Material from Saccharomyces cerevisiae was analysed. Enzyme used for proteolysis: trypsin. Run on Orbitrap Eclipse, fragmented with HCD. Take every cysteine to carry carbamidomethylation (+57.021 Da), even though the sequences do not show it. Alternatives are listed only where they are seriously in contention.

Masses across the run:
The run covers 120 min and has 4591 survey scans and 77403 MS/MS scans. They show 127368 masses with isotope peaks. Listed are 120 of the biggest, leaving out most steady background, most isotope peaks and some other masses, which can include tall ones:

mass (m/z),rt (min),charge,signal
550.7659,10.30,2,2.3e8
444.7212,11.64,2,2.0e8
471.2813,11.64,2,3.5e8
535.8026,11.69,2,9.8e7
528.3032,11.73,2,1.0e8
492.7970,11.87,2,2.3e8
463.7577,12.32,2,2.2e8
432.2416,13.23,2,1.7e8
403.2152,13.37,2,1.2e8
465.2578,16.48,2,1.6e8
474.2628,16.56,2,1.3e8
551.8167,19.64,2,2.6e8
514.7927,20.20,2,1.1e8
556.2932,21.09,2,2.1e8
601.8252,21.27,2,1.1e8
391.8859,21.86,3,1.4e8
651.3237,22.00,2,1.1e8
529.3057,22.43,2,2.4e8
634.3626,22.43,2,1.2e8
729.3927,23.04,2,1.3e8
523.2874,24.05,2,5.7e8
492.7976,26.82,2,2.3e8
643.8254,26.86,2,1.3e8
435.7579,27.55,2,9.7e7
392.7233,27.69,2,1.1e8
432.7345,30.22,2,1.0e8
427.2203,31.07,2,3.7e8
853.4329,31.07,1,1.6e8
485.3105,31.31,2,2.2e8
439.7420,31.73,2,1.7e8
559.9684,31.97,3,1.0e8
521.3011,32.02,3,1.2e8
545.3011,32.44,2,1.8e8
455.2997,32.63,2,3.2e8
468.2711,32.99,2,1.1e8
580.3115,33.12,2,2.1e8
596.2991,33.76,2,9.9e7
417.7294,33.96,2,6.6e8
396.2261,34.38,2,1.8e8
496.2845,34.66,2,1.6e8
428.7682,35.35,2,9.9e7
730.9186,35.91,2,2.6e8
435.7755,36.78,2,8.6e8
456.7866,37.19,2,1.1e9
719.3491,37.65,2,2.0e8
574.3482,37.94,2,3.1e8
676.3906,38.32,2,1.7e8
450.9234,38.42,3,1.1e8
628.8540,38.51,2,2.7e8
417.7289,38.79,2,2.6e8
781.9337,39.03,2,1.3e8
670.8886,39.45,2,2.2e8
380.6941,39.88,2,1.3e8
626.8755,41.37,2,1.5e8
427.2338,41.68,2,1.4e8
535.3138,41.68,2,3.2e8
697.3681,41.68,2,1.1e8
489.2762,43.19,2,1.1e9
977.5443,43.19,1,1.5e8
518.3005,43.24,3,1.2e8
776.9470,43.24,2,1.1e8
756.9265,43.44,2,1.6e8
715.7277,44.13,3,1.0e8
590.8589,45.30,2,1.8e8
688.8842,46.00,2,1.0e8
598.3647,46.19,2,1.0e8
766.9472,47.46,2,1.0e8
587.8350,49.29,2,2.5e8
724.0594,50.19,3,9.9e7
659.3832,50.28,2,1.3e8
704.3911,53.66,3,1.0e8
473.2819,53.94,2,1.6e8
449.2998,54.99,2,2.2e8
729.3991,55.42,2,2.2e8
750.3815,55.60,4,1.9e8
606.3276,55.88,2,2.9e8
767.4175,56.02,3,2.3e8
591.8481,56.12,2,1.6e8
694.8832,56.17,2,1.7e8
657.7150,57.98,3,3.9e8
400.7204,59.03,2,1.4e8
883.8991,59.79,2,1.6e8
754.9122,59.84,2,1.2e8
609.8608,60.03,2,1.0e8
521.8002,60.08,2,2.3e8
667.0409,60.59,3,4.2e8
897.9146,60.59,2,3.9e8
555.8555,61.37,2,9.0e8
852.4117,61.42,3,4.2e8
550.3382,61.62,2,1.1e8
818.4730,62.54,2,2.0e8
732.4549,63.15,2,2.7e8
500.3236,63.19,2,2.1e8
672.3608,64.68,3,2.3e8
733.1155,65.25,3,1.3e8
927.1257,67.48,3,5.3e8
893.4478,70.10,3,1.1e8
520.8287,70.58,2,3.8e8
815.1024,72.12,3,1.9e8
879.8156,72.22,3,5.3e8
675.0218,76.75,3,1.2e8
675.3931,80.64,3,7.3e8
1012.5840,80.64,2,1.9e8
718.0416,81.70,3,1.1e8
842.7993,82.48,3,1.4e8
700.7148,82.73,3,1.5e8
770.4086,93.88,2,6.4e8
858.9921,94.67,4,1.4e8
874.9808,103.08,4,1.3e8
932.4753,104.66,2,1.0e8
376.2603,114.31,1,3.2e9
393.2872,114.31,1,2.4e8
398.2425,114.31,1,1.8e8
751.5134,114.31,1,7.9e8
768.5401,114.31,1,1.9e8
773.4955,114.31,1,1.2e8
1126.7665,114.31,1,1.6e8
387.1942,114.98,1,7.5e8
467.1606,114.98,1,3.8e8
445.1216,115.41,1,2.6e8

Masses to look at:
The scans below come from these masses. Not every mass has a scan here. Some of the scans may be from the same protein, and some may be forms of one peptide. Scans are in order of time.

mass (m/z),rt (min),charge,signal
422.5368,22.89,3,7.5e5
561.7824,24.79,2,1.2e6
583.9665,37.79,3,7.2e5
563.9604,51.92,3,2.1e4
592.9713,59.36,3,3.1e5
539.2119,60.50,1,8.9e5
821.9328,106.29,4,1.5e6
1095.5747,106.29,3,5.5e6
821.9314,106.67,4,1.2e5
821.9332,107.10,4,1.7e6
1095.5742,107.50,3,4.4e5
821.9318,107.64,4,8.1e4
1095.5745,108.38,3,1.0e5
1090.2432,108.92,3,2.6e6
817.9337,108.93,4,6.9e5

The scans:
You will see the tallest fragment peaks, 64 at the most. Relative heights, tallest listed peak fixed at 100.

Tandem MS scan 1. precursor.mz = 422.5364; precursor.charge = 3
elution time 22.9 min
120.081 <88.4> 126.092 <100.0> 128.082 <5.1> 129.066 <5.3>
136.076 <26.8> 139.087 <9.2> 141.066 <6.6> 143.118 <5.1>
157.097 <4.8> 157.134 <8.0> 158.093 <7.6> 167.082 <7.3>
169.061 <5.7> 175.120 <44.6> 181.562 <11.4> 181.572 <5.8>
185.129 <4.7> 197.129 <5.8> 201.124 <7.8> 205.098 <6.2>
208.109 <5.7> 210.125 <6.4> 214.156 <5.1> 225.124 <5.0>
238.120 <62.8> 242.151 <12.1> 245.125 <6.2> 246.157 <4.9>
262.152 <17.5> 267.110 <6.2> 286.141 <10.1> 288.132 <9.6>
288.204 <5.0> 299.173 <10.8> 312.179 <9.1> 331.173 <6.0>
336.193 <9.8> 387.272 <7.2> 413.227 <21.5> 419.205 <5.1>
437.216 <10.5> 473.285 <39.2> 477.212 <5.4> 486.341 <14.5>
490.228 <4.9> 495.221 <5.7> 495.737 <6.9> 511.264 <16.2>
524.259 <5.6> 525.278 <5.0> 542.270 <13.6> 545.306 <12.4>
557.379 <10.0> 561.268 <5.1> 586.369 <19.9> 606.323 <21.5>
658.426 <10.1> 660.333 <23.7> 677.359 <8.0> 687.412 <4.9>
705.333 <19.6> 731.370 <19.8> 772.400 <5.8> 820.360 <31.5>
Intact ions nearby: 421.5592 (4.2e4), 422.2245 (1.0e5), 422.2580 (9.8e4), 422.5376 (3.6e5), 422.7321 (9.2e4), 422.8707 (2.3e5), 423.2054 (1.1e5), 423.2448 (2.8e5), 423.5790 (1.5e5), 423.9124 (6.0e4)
Call: FGAK(+42.01)DYETHR
Match probability: 0.99
From: Pyruvate decarboxylase isozyme 1 (PDC1, P06169)
Explained peaks: [(175.120, "y1+"), (312.179, "y2+"), (413.227, "y3+"), (542.270, "y4+"), (705.333, "y5+"), (820.360, "y6+"), (495.737, "y7++"), (205.098, "b2+"), (561.268, "b5+"), (158.093, "y1-NH3+"), (524.259, "y4-H2O+"), (299.173, "int GAK(+42.01)"), (120.081, "immonium F"), (126.092, "immonium K(ac)-NH3"), (136.076, "immonium Y"), (143.118, "immonium K(ac)")]

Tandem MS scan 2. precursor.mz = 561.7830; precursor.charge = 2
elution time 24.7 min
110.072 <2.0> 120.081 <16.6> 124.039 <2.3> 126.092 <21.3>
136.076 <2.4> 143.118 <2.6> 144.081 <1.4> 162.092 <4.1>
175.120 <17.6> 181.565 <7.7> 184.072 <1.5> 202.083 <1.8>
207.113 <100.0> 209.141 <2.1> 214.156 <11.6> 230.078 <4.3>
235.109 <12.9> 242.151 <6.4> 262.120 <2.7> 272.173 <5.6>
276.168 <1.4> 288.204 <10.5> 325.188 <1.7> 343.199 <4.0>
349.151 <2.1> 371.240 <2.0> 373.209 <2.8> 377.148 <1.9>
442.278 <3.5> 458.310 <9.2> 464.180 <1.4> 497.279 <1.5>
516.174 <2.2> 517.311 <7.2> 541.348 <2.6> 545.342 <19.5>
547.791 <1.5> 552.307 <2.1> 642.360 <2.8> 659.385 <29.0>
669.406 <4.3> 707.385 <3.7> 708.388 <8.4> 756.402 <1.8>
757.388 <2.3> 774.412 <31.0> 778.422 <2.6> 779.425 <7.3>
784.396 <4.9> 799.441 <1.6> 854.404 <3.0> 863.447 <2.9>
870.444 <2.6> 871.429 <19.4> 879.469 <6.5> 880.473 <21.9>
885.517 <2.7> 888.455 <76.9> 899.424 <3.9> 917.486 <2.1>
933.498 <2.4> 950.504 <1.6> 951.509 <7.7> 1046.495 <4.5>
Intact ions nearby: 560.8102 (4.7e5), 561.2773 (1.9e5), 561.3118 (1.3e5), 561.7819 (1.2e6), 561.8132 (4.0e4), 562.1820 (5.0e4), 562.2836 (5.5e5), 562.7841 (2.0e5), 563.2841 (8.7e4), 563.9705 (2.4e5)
Call: SFNDNSK(+42.01)IR
Match probability: 0.99
From: Pyruvate decarboxylase isozyme 1 (PDC1, P06169)
Explained peaks: [(175.120, "y1+"), (288.204, "y2+"), (458.310, "y3+"), (545.342, "y4+"), (659.385, "y5+"), (774.412, "y6+"), (888.455, "y7+"), (235.109, "b2+"), (349.151, "b3+"), (464.180, "b4+"), (642.360, "y5-NH3+"), (756.402, "y6-H2O+"), (757.388, "y6-NH3+"), (870.444, "y7-H2O+"), (871.429, "y7-NH3+"), (207.113, "a2+"), (184.072, "int NS-H2O"), (202.083, "int NS"), (230.078, "int ND"), (262.120, "int FN"), (377.148, "int FND"), (120.081, "immonium F"), (126.092, "immonium K(ac)-NH3"), (143.118, "immonium K(ac)")]

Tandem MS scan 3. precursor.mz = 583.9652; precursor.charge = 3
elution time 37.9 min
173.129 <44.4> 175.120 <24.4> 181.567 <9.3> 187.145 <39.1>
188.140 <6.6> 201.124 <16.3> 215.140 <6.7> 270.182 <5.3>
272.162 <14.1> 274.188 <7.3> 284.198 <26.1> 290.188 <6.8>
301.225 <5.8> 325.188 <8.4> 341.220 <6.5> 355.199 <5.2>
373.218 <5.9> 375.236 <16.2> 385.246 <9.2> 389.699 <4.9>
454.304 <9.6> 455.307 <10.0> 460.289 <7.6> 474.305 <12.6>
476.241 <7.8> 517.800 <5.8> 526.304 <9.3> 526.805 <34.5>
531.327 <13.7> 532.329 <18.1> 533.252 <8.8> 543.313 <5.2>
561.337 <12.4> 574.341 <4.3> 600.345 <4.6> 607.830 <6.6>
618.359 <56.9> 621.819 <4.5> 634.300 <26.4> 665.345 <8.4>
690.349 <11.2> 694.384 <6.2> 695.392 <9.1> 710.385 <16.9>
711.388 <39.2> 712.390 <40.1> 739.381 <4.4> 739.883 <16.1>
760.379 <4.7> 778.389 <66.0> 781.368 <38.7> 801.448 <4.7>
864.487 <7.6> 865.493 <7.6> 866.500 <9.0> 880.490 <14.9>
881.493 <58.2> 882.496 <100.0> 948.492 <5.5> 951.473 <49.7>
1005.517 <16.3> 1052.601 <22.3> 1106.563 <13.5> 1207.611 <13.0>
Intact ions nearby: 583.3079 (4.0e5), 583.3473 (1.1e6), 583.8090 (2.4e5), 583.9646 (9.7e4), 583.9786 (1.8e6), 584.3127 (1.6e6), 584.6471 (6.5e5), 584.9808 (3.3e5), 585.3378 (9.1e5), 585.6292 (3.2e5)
Call: none found

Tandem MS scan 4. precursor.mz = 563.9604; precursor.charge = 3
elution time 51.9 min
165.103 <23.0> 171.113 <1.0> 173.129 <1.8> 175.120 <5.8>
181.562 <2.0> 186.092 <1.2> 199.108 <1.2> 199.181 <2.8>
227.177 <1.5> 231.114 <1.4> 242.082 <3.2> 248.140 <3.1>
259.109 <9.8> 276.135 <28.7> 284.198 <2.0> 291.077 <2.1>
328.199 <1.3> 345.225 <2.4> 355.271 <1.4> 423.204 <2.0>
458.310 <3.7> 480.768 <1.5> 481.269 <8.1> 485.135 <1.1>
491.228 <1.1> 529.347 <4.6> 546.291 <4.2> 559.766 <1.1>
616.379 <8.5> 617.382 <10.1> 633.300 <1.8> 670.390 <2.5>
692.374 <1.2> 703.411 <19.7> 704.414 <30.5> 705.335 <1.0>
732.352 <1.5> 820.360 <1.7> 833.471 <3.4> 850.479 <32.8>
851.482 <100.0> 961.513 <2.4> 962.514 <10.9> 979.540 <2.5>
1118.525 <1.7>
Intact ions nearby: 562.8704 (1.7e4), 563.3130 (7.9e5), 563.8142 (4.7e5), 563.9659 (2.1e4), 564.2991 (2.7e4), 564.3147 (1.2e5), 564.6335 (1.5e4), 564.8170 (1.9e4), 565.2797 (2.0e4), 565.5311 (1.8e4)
Relative to scan 1, this peptide measures about 424.27 Da heavier. Recurring here: that scan's y1+, y5+ and y6+.
Call: LLPTFGAK(+42.01)DYETHR
Match probability: 0.90
From: Pyruvate decarboxylase isozyme 1 (PDC1, P06169)
Explained peaks: [(175.120, "y1+"), (705.335, "y5+"), (820.360, "y6+"), (1118.525, "y9+"), (559.766, "y9++"), (633.300, "y10++"), (732.352, "y12++"), (227.177, "b2+"), (199.181, "a2+")]

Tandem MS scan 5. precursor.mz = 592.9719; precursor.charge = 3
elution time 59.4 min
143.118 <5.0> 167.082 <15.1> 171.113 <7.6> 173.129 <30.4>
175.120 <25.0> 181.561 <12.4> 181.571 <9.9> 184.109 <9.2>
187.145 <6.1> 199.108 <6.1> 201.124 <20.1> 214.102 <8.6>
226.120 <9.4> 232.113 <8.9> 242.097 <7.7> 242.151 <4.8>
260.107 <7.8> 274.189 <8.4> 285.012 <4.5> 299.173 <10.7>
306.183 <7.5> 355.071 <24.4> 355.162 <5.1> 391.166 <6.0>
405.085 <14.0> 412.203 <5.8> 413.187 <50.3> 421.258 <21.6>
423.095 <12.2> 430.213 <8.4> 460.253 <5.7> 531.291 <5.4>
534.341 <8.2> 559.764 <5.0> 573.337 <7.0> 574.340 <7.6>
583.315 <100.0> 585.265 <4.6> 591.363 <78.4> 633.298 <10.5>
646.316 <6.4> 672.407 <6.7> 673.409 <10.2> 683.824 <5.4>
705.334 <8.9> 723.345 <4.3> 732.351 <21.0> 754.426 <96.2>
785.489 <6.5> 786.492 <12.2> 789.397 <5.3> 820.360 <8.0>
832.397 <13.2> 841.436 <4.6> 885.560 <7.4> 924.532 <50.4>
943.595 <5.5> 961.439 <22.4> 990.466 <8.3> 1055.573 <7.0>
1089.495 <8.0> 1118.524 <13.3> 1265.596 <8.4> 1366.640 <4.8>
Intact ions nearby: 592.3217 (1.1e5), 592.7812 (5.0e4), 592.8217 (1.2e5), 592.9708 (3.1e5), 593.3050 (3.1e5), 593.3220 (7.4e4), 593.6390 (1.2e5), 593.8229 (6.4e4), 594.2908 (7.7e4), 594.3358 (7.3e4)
Against scan 4, this peptide measures about 87.03 Da heavier. The peaks in common include scan 4's y1+, y5+, y6+, y9+, y9++, y10++ and y12++.
Call: SLLPTFGAK(+42.01)DYETHR
Match probability: 0.99
From: Pyruvate decarboxylase isozyme 1 (PDC1, P06169)
Explained peaks: [(175.120, "y1+"), (705.334, "y5+"), (820.360, "y6+"), (990.466, "y7+"), (1118.524, "y9+"), (559.764, "y9++"), (1265.596, "y10+"), (633.298, "y10++"), (1366.640, "y11+"), (683.824, "y11++"), (732.351, "y12++"), (201.124, "b2+"), (723.345, "y12-H2O++"), (173.129, "a2+"), (143.118, "immonium K(ac)")]

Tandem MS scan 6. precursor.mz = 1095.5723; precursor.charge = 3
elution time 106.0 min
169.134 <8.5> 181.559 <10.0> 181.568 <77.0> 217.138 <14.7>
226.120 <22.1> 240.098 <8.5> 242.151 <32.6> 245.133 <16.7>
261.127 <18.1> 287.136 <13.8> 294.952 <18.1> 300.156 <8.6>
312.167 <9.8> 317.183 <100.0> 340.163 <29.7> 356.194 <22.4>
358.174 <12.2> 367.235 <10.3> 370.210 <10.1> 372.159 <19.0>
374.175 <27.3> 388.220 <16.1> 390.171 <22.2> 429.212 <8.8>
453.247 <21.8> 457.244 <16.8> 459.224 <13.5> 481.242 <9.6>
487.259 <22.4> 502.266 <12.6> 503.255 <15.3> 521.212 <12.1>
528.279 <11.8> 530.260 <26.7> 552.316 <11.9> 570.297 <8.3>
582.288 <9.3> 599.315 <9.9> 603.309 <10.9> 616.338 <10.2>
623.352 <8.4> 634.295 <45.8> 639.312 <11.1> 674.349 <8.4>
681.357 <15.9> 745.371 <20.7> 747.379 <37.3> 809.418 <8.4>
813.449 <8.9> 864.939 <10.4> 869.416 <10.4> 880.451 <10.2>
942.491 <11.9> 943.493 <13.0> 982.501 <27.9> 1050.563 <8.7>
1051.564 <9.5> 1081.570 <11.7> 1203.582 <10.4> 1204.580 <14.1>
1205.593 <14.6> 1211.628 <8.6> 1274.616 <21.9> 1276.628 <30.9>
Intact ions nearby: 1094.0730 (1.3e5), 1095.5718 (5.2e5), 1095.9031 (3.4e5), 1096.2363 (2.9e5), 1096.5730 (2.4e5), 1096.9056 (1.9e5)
Call: M(+15.99)IEIMLPVFDAPQNLVEQAK(+42.01)LTAATNAK(+42.01)Q
Match probability: 0.70
Alternatives: MIEIM(+15.99)LPVFDAPQNLVEQAK(+42.01)LTAATNAK(+42.01)Q (0.20)
The peaks do not settle the modification site.
From: Pyruvate decarboxylase isozyme 1 (PDC1, P06169)
Explained peaks under the best match: [(317.183, "y2+"), (388.220, "y3+"), (502.266, "y4+"), (603.309, "y5+"), (674.349, "y6+"), (261.127, "b2+"), (390.171, "b3+"), (503.255, "b4+"), (634.295, "b5+"), (747.379, "b6+"), (943.493, "b8+"), (1205.593, "b10+"), (1276.628, "b11+"), (300.156, "y2-NH3+"), (370.210, "y3-H2O+"), (942.491, "y9-NH3+"), (372.159, "b3-H2O+"), (570.297, "b5-CH4SO+"), (1211.628, "b21-NH3++"), (287.136, "int ATN"), (340.163, "int PQN"), (356.194, "int QNL"), (358.174, "int AATN"), (374.175, "int EIM"), (453.247, "int PQNL"), (457.244, "int TNAK(+42.01)"), (459.224, "int PVFD"), (487.259, "int IEIM"), (530.260, "int PVFDA"), (552.316, "int PQNLV"), (681.357, "int PQNLVE")]

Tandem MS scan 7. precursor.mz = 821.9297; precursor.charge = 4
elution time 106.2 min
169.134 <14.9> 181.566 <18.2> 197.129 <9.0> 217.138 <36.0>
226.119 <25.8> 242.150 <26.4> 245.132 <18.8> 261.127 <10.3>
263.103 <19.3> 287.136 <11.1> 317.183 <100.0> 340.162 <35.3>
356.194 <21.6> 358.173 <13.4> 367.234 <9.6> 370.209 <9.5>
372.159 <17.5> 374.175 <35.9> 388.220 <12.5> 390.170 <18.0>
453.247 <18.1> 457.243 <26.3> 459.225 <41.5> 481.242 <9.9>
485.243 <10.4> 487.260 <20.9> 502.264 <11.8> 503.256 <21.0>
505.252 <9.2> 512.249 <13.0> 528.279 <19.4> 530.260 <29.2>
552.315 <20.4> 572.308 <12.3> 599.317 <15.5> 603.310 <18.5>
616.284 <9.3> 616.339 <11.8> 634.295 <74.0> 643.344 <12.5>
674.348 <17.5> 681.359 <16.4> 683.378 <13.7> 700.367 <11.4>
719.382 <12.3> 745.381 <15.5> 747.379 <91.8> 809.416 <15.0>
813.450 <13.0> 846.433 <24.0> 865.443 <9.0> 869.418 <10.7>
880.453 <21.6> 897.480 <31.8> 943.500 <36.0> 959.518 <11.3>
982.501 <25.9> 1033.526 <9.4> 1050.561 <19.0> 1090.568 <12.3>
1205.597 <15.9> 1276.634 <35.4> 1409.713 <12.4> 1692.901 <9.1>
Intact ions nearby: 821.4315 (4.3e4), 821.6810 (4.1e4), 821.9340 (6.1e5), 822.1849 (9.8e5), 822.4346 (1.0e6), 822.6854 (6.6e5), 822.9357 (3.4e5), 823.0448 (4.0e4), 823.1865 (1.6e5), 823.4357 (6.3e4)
Call: M(+15.99)IEIMLPVFDAPQNLVEQAK(+42.01)LTAATNAK(+42.01)Q
Match probability: 0.85
From: Pyruvate decarboxylase isozyme 1 (PDC1, P06169)
Explained peaks: [(317.183, "y2+"), (388.220, "y3+"), (502.264, "y4+"), (603.310, "y5+"), (674.348, "y6+"), (745.381, "y7+"), (846.433, "y8+"), (959.518, "y9+"), (261.127, "b2+"), (390.170, "b3+"), (503.256, "b4+"), (634.295, "b5+"), (747.379, "b6+"), (943.500, "b8+"), (1090.568, "b9+"), (1205.597, "b10+"), (1276.634, "b11+"), (370.209, "y3-H2O+"), (197.129, "b2-CH4SO+"), (372.159, "b3-H2O+"), (485.243, "b4-H2O+"), (616.284, "b5-H2O+"), (683.378, "b6-CH4SO+"), (719.382, "a6+"), (217.138, "int IM-CO"), (226.119, "int PQ"), (242.150, "int AK(+42.01)"), (245.132, "int IM"), (263.103, "int FD"), (287.136, "int ATN"), (340.162, "int PQN"), (356.194, "int QNL"), (358.173, "int AATN"), (374.175, "int EIM"), (453.247, "int PQNL"), (457.243, "int TNAK(+42.01)"), (459.225, "int PVFD"), (487.260, "int IEIM"), (530.260, "int PVFDA"), (552.315, "int PQNLV"), (681.359, "int PQNLVE")]

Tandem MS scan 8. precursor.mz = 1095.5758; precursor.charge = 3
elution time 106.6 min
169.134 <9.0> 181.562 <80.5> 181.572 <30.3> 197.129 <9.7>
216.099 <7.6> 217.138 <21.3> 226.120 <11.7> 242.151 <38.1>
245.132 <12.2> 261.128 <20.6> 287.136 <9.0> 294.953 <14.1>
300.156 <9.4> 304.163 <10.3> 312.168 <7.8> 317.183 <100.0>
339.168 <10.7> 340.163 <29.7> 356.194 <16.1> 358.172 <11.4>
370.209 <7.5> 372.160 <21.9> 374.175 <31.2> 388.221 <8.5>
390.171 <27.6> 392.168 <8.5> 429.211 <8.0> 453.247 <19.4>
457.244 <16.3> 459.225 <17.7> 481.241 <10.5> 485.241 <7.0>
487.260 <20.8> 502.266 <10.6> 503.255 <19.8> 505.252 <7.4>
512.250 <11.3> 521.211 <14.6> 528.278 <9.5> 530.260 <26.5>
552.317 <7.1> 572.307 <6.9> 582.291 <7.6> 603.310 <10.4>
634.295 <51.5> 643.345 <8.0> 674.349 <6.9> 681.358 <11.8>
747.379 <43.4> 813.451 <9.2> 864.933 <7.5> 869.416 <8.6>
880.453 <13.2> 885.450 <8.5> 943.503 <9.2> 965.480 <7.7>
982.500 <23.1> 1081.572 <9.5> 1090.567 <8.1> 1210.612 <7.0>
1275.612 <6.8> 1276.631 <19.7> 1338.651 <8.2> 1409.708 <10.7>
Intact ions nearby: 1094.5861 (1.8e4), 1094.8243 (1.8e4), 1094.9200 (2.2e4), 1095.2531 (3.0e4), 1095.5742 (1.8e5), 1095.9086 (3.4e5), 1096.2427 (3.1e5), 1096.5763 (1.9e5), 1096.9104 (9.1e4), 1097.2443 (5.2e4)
Call: M(+15.99)IEIMLPVFDAPQNLVEQAK(+42.01)LTAATNAK(+42.01)Q
Match probability: 0.25
Alternatives: MIEIM(+15.99)LPVFDAPQNLVEQAK(+42.01)LTAATNAK(+42.01)Q (0.15)
The peaks do not settle the modification site.
From: Pyruvate decarboxylase isozyme 1 (PDC1, P06169), if the peptide is right
Explained peaks under the best match: [(317.183, "y2+"), (388.221, "y3+"), (502.266, "y4+"), (603.310, "y5+"), (674.349, "y6+"), (261.128, "b2+"), (390.171, "b3+"), (503.255, "b4+"), (634.295, "b5+"), (747.379, "b6+"), (943.503, "b8+"), (1090.567, "b9+"), (1276.631, "b11+"), (300.156, "y2-NH3+"), (370.209, "y3-H2O+"), (197.129, "b2-CH4SO+"), (372.160, "b3-H2O+"), (485.241, "b4-H2O+"), (287.136, "int ATN"), (340.163, "int PQN"), (356.194, "int QNL"), (358.172, "int AATN"), (374.175, "int EIM"), (453.247, "int PQNL"), (457.244, "int TNAK(+42.01)"), (459.225, "int PVFD"), (487.260, "int IEIM"), (530.260, "int PVFDA"), (552.317, "int PQNLV"), (681.358, "int PQNLVE")]

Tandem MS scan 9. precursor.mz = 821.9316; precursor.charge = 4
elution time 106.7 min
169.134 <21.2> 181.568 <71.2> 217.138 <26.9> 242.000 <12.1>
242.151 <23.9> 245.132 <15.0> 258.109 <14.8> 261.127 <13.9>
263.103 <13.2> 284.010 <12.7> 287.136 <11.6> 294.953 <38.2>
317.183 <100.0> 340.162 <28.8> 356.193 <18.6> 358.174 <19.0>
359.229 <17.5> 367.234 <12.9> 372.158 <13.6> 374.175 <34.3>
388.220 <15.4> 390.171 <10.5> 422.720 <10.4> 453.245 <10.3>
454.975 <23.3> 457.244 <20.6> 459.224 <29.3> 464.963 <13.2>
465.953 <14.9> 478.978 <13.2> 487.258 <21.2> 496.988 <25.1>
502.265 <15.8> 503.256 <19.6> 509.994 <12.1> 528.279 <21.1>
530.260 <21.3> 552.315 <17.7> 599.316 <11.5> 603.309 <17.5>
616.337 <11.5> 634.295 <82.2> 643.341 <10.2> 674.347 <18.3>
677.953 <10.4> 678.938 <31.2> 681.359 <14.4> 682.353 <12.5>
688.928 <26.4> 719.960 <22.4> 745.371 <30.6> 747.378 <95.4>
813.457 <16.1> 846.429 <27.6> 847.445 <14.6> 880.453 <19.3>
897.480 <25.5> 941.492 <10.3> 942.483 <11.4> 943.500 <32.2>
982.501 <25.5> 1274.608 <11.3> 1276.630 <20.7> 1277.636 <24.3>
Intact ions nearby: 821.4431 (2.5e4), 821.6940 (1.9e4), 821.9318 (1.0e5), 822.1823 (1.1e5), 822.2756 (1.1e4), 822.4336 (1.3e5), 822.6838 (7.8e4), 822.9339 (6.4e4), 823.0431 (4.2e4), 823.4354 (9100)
Same precursor as scan 7. The peaks in common include scan 7's b8+, b11+, y2+, y3+, y4+, y5+, y6+ and y8+.
Call: M(+15.99)IEIMLPVFDAPQNLVEQAK(+42.01)LTAATNAK(+42.01)Q
Match probability: 0.70
Alternatives: MIEIM(+15.99)LPVFDAPQNLVEQAK(+42.01)LTAATNAK(+42.01)Q (0.20)
The peaks do not settle the modification site.
From: Pyruvate decarboxylase isozyme 1 (PDC1, P06169)
Explained peaks under the best match: [(317.183, "y2+"), (388.220, "y3+"), (502.265, "y4+"), (603.309, "y5+"), (674.347, "y6+"), (846.429, "y8+"), (261.127, "b2+"), (390.171, "b3+"), (503.256, "b4+"), (634.295, "b5+"), (747.378, "b6+"), (943.500, "b8+"), (1276.630, "b11+"), (942.483, "y9-NH3+"), (372.158, "b3-H2O+"), (287.136, "int ATN"), (340.162, "int PQN"), (356.193, "int QNL"), (358.174, "int AATN"), (374.175, "int EIM"), (453.245, "int PQNL"), (457.244, "int TNAK(+42.01)"), (459.224, "int PVFD"), (487.258, "int IEIM"), (530.260, "int PVFDA"), (552.315, "int PQNLV"), (681.359, "int PQNLVE"), (1277.636, "b11+ isotope")]

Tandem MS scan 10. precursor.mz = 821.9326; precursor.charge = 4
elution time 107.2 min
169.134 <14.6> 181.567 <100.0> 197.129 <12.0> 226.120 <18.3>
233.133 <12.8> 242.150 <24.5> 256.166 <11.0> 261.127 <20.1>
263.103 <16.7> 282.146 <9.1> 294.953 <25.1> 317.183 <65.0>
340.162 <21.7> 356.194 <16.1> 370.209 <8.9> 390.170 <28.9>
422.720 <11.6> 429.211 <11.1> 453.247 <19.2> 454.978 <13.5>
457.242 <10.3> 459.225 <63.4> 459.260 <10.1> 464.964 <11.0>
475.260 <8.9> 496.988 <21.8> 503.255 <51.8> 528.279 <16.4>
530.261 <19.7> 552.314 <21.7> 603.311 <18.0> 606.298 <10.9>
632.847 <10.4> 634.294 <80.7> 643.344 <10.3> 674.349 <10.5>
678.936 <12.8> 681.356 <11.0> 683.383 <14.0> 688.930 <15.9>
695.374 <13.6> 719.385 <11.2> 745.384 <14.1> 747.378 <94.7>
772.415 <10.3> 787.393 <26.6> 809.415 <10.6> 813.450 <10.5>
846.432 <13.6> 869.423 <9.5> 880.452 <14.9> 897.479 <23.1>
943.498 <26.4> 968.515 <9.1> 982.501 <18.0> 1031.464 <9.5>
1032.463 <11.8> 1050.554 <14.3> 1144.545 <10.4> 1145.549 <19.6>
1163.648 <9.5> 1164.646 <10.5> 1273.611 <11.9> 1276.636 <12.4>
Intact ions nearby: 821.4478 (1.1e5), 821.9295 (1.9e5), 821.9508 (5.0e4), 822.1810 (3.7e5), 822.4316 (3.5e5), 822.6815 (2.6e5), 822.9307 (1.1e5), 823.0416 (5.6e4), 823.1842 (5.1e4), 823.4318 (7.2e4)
Call: M(+15.99)IEIMLPVFDAPQNLVEQAK(+42.01)LTAATNAK(+42.01)Q
Match probability: 0.35
From: Pyruvate decarboxylase isozyme 1 (PDC1, P06169), if the peptide is right
Explained peaks: [(317.183, "y2+"), (603.311, "y5+"), (674.349, "y6+"), (745.384, "y7+"), (846.432, "y8+"), (261.127, "b2+"), (390.170, "b3+"), (503.255, "b4+"), (634.294, "b5+"), (747.378, "b6+"), (943.498, "b8+"), (1276.636, "b11+"), (370.209, "y3-H2O+"), (197.129, "b2-CH4SO+"), (683.383, "b6-CH4SO+"), (233.133, "a2+"), (475.260, "a4+"), (606.298, "a5+"), (719.385, "a6+"), (340.162, "int PQN"), (356.194, "int QNL"), (453.247, "int PQNL"), (457.242, "int TNAK(+42.01)"), (459.225, "int PVFD"), (530.261, "int PVFDA"), (552.314, "int PQNLV"), (681.356, "int PQNLVE")]

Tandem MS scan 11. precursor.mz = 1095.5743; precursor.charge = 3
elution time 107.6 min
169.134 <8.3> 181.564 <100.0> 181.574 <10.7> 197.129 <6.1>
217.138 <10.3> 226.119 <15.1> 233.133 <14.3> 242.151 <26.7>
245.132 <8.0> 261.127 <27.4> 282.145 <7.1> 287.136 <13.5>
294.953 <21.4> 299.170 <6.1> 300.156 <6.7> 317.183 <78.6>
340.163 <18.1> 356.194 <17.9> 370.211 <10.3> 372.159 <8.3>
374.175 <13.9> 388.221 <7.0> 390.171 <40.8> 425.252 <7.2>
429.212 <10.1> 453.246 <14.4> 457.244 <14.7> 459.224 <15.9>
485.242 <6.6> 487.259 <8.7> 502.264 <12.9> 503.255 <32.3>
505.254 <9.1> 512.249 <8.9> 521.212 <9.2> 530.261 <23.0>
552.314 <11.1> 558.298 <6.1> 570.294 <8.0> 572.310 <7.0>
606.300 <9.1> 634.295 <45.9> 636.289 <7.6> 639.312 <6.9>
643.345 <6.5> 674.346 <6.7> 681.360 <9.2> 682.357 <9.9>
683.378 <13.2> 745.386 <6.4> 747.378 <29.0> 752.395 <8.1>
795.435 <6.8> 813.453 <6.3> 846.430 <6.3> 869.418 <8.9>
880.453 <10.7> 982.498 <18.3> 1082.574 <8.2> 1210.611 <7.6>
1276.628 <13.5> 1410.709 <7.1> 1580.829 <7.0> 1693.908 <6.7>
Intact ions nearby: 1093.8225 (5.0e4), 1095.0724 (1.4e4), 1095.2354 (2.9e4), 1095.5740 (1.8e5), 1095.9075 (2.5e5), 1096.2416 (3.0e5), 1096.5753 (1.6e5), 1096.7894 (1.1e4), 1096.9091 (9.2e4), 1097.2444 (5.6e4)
Call: M(+15.99)IEIMLPVFDAPQNLVEQAK(+42.01)LTAATNAK(+42.01)Q
Match probability: 0.25
Alternatives: MIEIM(+15.99)LPVFDAPQNLVEQAK(+42.01)LTAATNAK(+42.01)Q (0.10)
The peaks do not settle the modification site.
From: Pyruvate decarboxylase isozyme 1 (PDC1, P06169), if the peptide is right
Explained peaks under the best match: [(317.183, "y2+"), (388.221, "y3+"), (502.264, "y4+"), (674.346, "y6+"), (745.386, "y7+"), (846.430, "y8+"), (261.127, "b2+"), (390.171, "b3+"), (503.255, "b4+"), (634.295, "b5+"), (747.378, "b6+"), (1276.628, "b11+"), (299.170, "y2-H2O+"), (300.156, "y2-NH3+"), (370.211, "y3-H2O+"), (197.129, "b2-CH4SO+"), (372.159, "b3-H2O+"), (485.242, "b4-H2O+"), (570.294, "b5-CH4SO+"), (683.378, "b6-CH4SO+"), (233.133, "a2+"), (606.300, "a5+"), (287.136, "int ATN"), (340.163, "int PQN"), (356.194, "int QNL"), (374.175, "int EIM"), (453.246, "int PQNL"), (457.244, "int TNAK(+42.01)"), (459.224, "int PVFD"), (487.259, "int IEIM"), (530.261, "int PVFDA"), (552.314, "int PQNLV"), (681.360, "int PQNLVE")]

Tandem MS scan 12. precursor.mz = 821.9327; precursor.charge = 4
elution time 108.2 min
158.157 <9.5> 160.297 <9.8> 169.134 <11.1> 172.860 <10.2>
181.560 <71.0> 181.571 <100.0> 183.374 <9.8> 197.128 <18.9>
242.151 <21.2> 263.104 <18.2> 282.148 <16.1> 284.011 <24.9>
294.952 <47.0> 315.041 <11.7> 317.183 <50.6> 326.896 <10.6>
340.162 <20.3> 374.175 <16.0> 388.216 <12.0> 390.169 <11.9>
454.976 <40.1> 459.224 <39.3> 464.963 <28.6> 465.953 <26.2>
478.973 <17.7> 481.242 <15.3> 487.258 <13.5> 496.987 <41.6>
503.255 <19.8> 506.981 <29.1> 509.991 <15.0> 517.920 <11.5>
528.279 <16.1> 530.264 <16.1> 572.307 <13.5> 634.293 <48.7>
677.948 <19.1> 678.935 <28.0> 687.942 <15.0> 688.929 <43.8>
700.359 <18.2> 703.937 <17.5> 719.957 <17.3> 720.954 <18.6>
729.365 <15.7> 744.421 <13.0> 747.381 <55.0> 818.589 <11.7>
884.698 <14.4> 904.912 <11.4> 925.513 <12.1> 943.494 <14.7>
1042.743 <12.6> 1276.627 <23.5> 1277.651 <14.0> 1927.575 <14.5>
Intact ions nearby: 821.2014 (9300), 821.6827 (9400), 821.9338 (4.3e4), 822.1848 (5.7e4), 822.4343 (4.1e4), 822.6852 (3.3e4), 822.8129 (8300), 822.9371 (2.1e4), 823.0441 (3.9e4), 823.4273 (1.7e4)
Call: M(+15.99)IEIMLPVFDAPQNLVEQAK(+42.01)LTAATNAK(+42.01)Q
Match probability: 0.25
Alternatives: MIEIM(+15.99)LPVFDAPQNLVEQAK(+42.01)LTAATNAK(+42.01)Q (0.05)
The peaks do not settle the modification site.
From: Pyruvate decarboxylase isozyme 1 (PDC1, P06169), if the peptide is right
Explained peaks under the best match: [(317.183, "y2+"), (388.216, "y3+"), (390.169, "b3+"), (503.255, "b4+"), (634.293, "b5+"), (747.381, "b6+"), (943.494, "b8+"), (1276.627, "b11+"), (197.128, "b2-CH4SO+"), (729.365, "b6-H2O+")]

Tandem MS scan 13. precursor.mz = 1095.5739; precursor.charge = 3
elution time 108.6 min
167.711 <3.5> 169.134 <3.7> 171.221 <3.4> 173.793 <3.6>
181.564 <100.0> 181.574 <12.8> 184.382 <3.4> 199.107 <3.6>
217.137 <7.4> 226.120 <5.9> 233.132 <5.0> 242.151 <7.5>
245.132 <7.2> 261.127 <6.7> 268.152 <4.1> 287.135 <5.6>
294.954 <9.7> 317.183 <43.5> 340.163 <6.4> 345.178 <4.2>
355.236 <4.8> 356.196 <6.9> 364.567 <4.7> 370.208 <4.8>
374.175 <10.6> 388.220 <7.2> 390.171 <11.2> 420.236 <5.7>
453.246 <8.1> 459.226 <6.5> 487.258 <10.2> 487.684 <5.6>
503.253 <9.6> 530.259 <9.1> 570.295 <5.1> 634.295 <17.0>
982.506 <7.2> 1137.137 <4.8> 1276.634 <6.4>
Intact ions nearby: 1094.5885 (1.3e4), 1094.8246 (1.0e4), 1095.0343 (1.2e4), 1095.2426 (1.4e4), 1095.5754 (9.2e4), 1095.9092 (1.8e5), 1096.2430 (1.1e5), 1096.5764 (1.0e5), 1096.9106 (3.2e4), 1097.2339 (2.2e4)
Call: MIEIM(+15.99)LPVFDAPQNLVEQAK(+42.01)LTAATNAK(+42.01)Q
Match probability: 0.25
Alternatives: M(+15.99)IEIMLPVFDAPQNLVEQAK(+42.01)LTAATNAK(+42.01)Q (0.10)
The peaks do not settle the modification site.
From: Pyruvate decarboxylase isozyme 1 (PDC1, P06169), if the peptide is right
Explained peaks under the best match: [(317.183, "y2+"), (388.220, "y3+"), (245.132, "b2+"), (374.175, "b3+"), (487.258, "b4+"), (634.295, "b5+"), (1276.634, "b11+"), (370.208, "y3-H2O+"), (570.295, "b5-CH4SO+"), (217.137, "a2+"), (287.135, "int ATN"), (340.163, "int PQN"), (345.178, "int TAAT"), (355.236, "int AK(+42.01)L"), (356.196, "int QNL"), (390.171, "int EIM(+15.99)"), (453.246, "int PQNL"), (459.226, "int PVFD"), (503.253, "int IEIM(+15.99)"), (530.259, "int PVFDA")]

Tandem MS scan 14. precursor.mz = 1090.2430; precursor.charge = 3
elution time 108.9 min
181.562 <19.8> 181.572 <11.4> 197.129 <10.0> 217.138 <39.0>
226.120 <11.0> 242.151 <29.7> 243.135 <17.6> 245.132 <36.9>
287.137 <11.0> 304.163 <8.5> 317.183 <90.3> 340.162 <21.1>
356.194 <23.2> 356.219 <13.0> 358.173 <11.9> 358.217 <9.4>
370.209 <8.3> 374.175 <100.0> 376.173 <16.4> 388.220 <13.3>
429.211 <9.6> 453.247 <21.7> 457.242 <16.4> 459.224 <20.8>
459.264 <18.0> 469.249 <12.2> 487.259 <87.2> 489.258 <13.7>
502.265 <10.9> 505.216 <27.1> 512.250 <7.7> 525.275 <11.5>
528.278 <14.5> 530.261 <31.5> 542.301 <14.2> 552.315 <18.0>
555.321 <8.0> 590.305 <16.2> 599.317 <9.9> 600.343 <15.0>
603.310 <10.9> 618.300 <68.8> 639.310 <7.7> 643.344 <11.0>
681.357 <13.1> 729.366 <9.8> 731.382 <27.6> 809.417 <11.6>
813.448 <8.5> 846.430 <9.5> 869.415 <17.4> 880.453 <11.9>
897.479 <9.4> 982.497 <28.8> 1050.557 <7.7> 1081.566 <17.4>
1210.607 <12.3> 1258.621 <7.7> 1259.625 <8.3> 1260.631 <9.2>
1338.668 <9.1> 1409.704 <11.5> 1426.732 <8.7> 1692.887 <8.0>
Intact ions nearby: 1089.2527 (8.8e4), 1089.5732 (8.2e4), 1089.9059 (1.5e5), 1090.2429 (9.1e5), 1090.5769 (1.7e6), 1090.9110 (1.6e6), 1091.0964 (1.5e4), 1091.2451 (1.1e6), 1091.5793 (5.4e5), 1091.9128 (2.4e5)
Call: MIEIMLPVFDAPQNLVEQAK(+42.01)LTAATNAK(+42.01)Q
Match probability: 0.35
From: Pyruvate decarboxylase isozyme 1 (PDC1, P06169), if the peptide is right
Explained peaks: [(317.183, "y2+"), (388.220, "y3+"), (502.265, "y4+"), (603.310, "y5+"), (846.430, "y8+"), (245.132, "b2+"), (374.175, "b3+"), (487.259, "b4+"), (618.300, "b5+"), (731.382, "b6+"), (1260.631, "b11+"), (370.209, "y3-H2O+"), (469.249, "b4-H2O+"), (217.138, "a2+"), (459.264, "a4+"), (590.305, "a5+"), (197.129, "int PV"), (226.120, "int PQ"), (242.151, "int AK(+42.01)"), (243.135, "int IE"), (287.137, "int ATN"), (340.162, "int PQN"), (356.194, "int QNL"), (356.219, "int IEI"), (358.173, "int AATN"), (358.217, "int IML"), (453.247, "int PQNL"), (457.242, "int TNAK(+42.01)"), (459.224, "int PVFD"), (530.261, "int PVFDA"), (552.315, "int PQNLV"), (681.357, "int PQNLVE")]

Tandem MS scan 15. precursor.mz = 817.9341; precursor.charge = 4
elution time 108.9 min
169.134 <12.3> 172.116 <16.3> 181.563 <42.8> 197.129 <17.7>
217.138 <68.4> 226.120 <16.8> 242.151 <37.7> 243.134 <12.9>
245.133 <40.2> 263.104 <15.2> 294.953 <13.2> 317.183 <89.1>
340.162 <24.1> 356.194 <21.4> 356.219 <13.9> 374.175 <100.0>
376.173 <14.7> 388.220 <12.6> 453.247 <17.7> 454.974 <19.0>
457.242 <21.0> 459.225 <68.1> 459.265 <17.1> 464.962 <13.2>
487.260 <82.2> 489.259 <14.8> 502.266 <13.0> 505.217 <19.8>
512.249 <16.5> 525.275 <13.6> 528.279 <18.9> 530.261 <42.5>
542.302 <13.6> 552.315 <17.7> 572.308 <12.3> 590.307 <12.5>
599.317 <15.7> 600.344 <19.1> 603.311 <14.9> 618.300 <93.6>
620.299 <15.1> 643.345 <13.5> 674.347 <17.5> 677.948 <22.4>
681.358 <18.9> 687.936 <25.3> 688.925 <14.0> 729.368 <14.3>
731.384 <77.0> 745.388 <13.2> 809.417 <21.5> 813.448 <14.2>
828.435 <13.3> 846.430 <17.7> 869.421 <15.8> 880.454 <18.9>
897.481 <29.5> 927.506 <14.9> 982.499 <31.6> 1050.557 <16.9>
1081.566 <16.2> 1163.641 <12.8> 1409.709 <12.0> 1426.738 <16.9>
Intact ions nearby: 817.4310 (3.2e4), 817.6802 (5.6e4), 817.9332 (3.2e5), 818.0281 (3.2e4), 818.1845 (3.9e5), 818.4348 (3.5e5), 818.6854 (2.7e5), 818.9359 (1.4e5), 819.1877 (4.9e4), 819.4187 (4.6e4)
Relative to scan 7, the neutral mass is about 15.98 Da lighter. The peaks in common include scan 7's y2+, y3+, y4+, y5+, y6+, y7+ and y8+. Shifted by that mass: scan 7's b5+ to 618.300, b6+ to 731.384, b8+ to 927.506.
Call: MIEIMLPVFDAPQNLVEQAK(+42.01)LTAATNAK(+42.01)Q
Match probability: 0.75
From: Pyruvate decarboxylase isozyme 1 (PDC1, P06169), if the peptide is right
Explained peaks: [(317.183, "y2+"), (388.220, "y3+"), (502.266, "y4+"), (603.311, "y5+"), (674.347, "y6+"), (745.388, "y7+"), (846.430, "y8+"), (245.133, "b2+"), (374.175, "b3+"), (487.260, "b4+"), (618.300, "b5+"), (731.384, "b6+"), (828.435, "b7+"), (927.506, "b8+"), (217.138, "a2+"), (459.265, "a4+"), (590.307, "a5+"), (169.134, "int PV-CO"), (197.129, "int PV"), (226.120, "int PQ"), (242.151, "int AK(+42.01)"), (243.134, "int IE"), (263.104, "int FD"), (340.162, "int PQN"), (356.194, "int QNL"), (356.219, "int IEI"), (453.247, "int PQNL"), (457.242, "int TNAK(+42.01)"), (459.225, "int PVFD"), (530.261, "int PVFDA"), (552.315, "int PQNLV"), (681.358, "int PQNLVE")]

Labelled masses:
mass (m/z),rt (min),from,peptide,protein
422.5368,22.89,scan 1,FGAK(+42.01)DYETHR,PDC1
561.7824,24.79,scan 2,SFNDNSK(+42.01)IR,PDC1
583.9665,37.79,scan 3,no label,-
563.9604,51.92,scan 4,LLPTFGAK(+42.01)DYETHR,PDC1
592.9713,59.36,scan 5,SLLPTFGAK(+42.01)DYETHR,PDC1
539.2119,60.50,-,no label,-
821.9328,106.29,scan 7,M(+15.99)IEIMLPVFDAPQNLVEQAK(+42.01)LTAATNAK(+42.01)Q,PDC1
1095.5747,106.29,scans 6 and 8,M(+15.99)IEIMLPVFDAPQNLVEQAK(+42.01)LTAATNAK(+42.01)Q (site uncertain),PDC1
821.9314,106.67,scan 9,M(+15.99)IEIMLPVFDAPQNLVEQAK(+42.01)LTAATNAK(+42.01)Q (site uncertain),PDC1
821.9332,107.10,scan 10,M(+15.99)IEIMLPVFDAPQNLVEQAK(+42.01)LTAATNAK(+42.01)Q (only a guess),"PDC1, if the peptide is right"
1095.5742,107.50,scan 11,M(+15.99)IEIMLPVFDAPQNLVEQAK(+42.01)LTAATNAK(+42.01)Q (only a guess),"PDC1, if the peptide is right"
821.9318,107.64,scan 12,M(+15.99)IEIMLPVFDAPQNLVEQAK(+42.01)LTAATNAK(+42.01)Q (only a guess),"PDC1, if the peptide is right"
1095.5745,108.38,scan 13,MIEIM(+15.99)LPVFDAPQNLVEQAK(+42.01)LTAATNAK(+42.01)Q (only a guess),"PDC1, if the peptide is right"
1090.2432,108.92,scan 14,MIEIMLPVFDAPQNLVEQAK(+42.01)LTAATNAK(+42.01)Q (only a guess),"PDC1, if the peptide is right"
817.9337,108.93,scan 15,MIEIMLPVFDAPQNLVEQAK(+42.01)LTAATNAK(+42.01)Q (uncertain),"PDC1, if the peptide is right"

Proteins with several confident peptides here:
- Scans 1, 2, 4, 5, 6, 7 and 9: 5 peptides of Pyruvate decarboxylase isozyme 1 (PDC1, P06169). These scans cover residues 497-511 and 526-563 of its 563 residues. Scans 8, 10, 11, 12, 13, 14 and 15 may belong here too.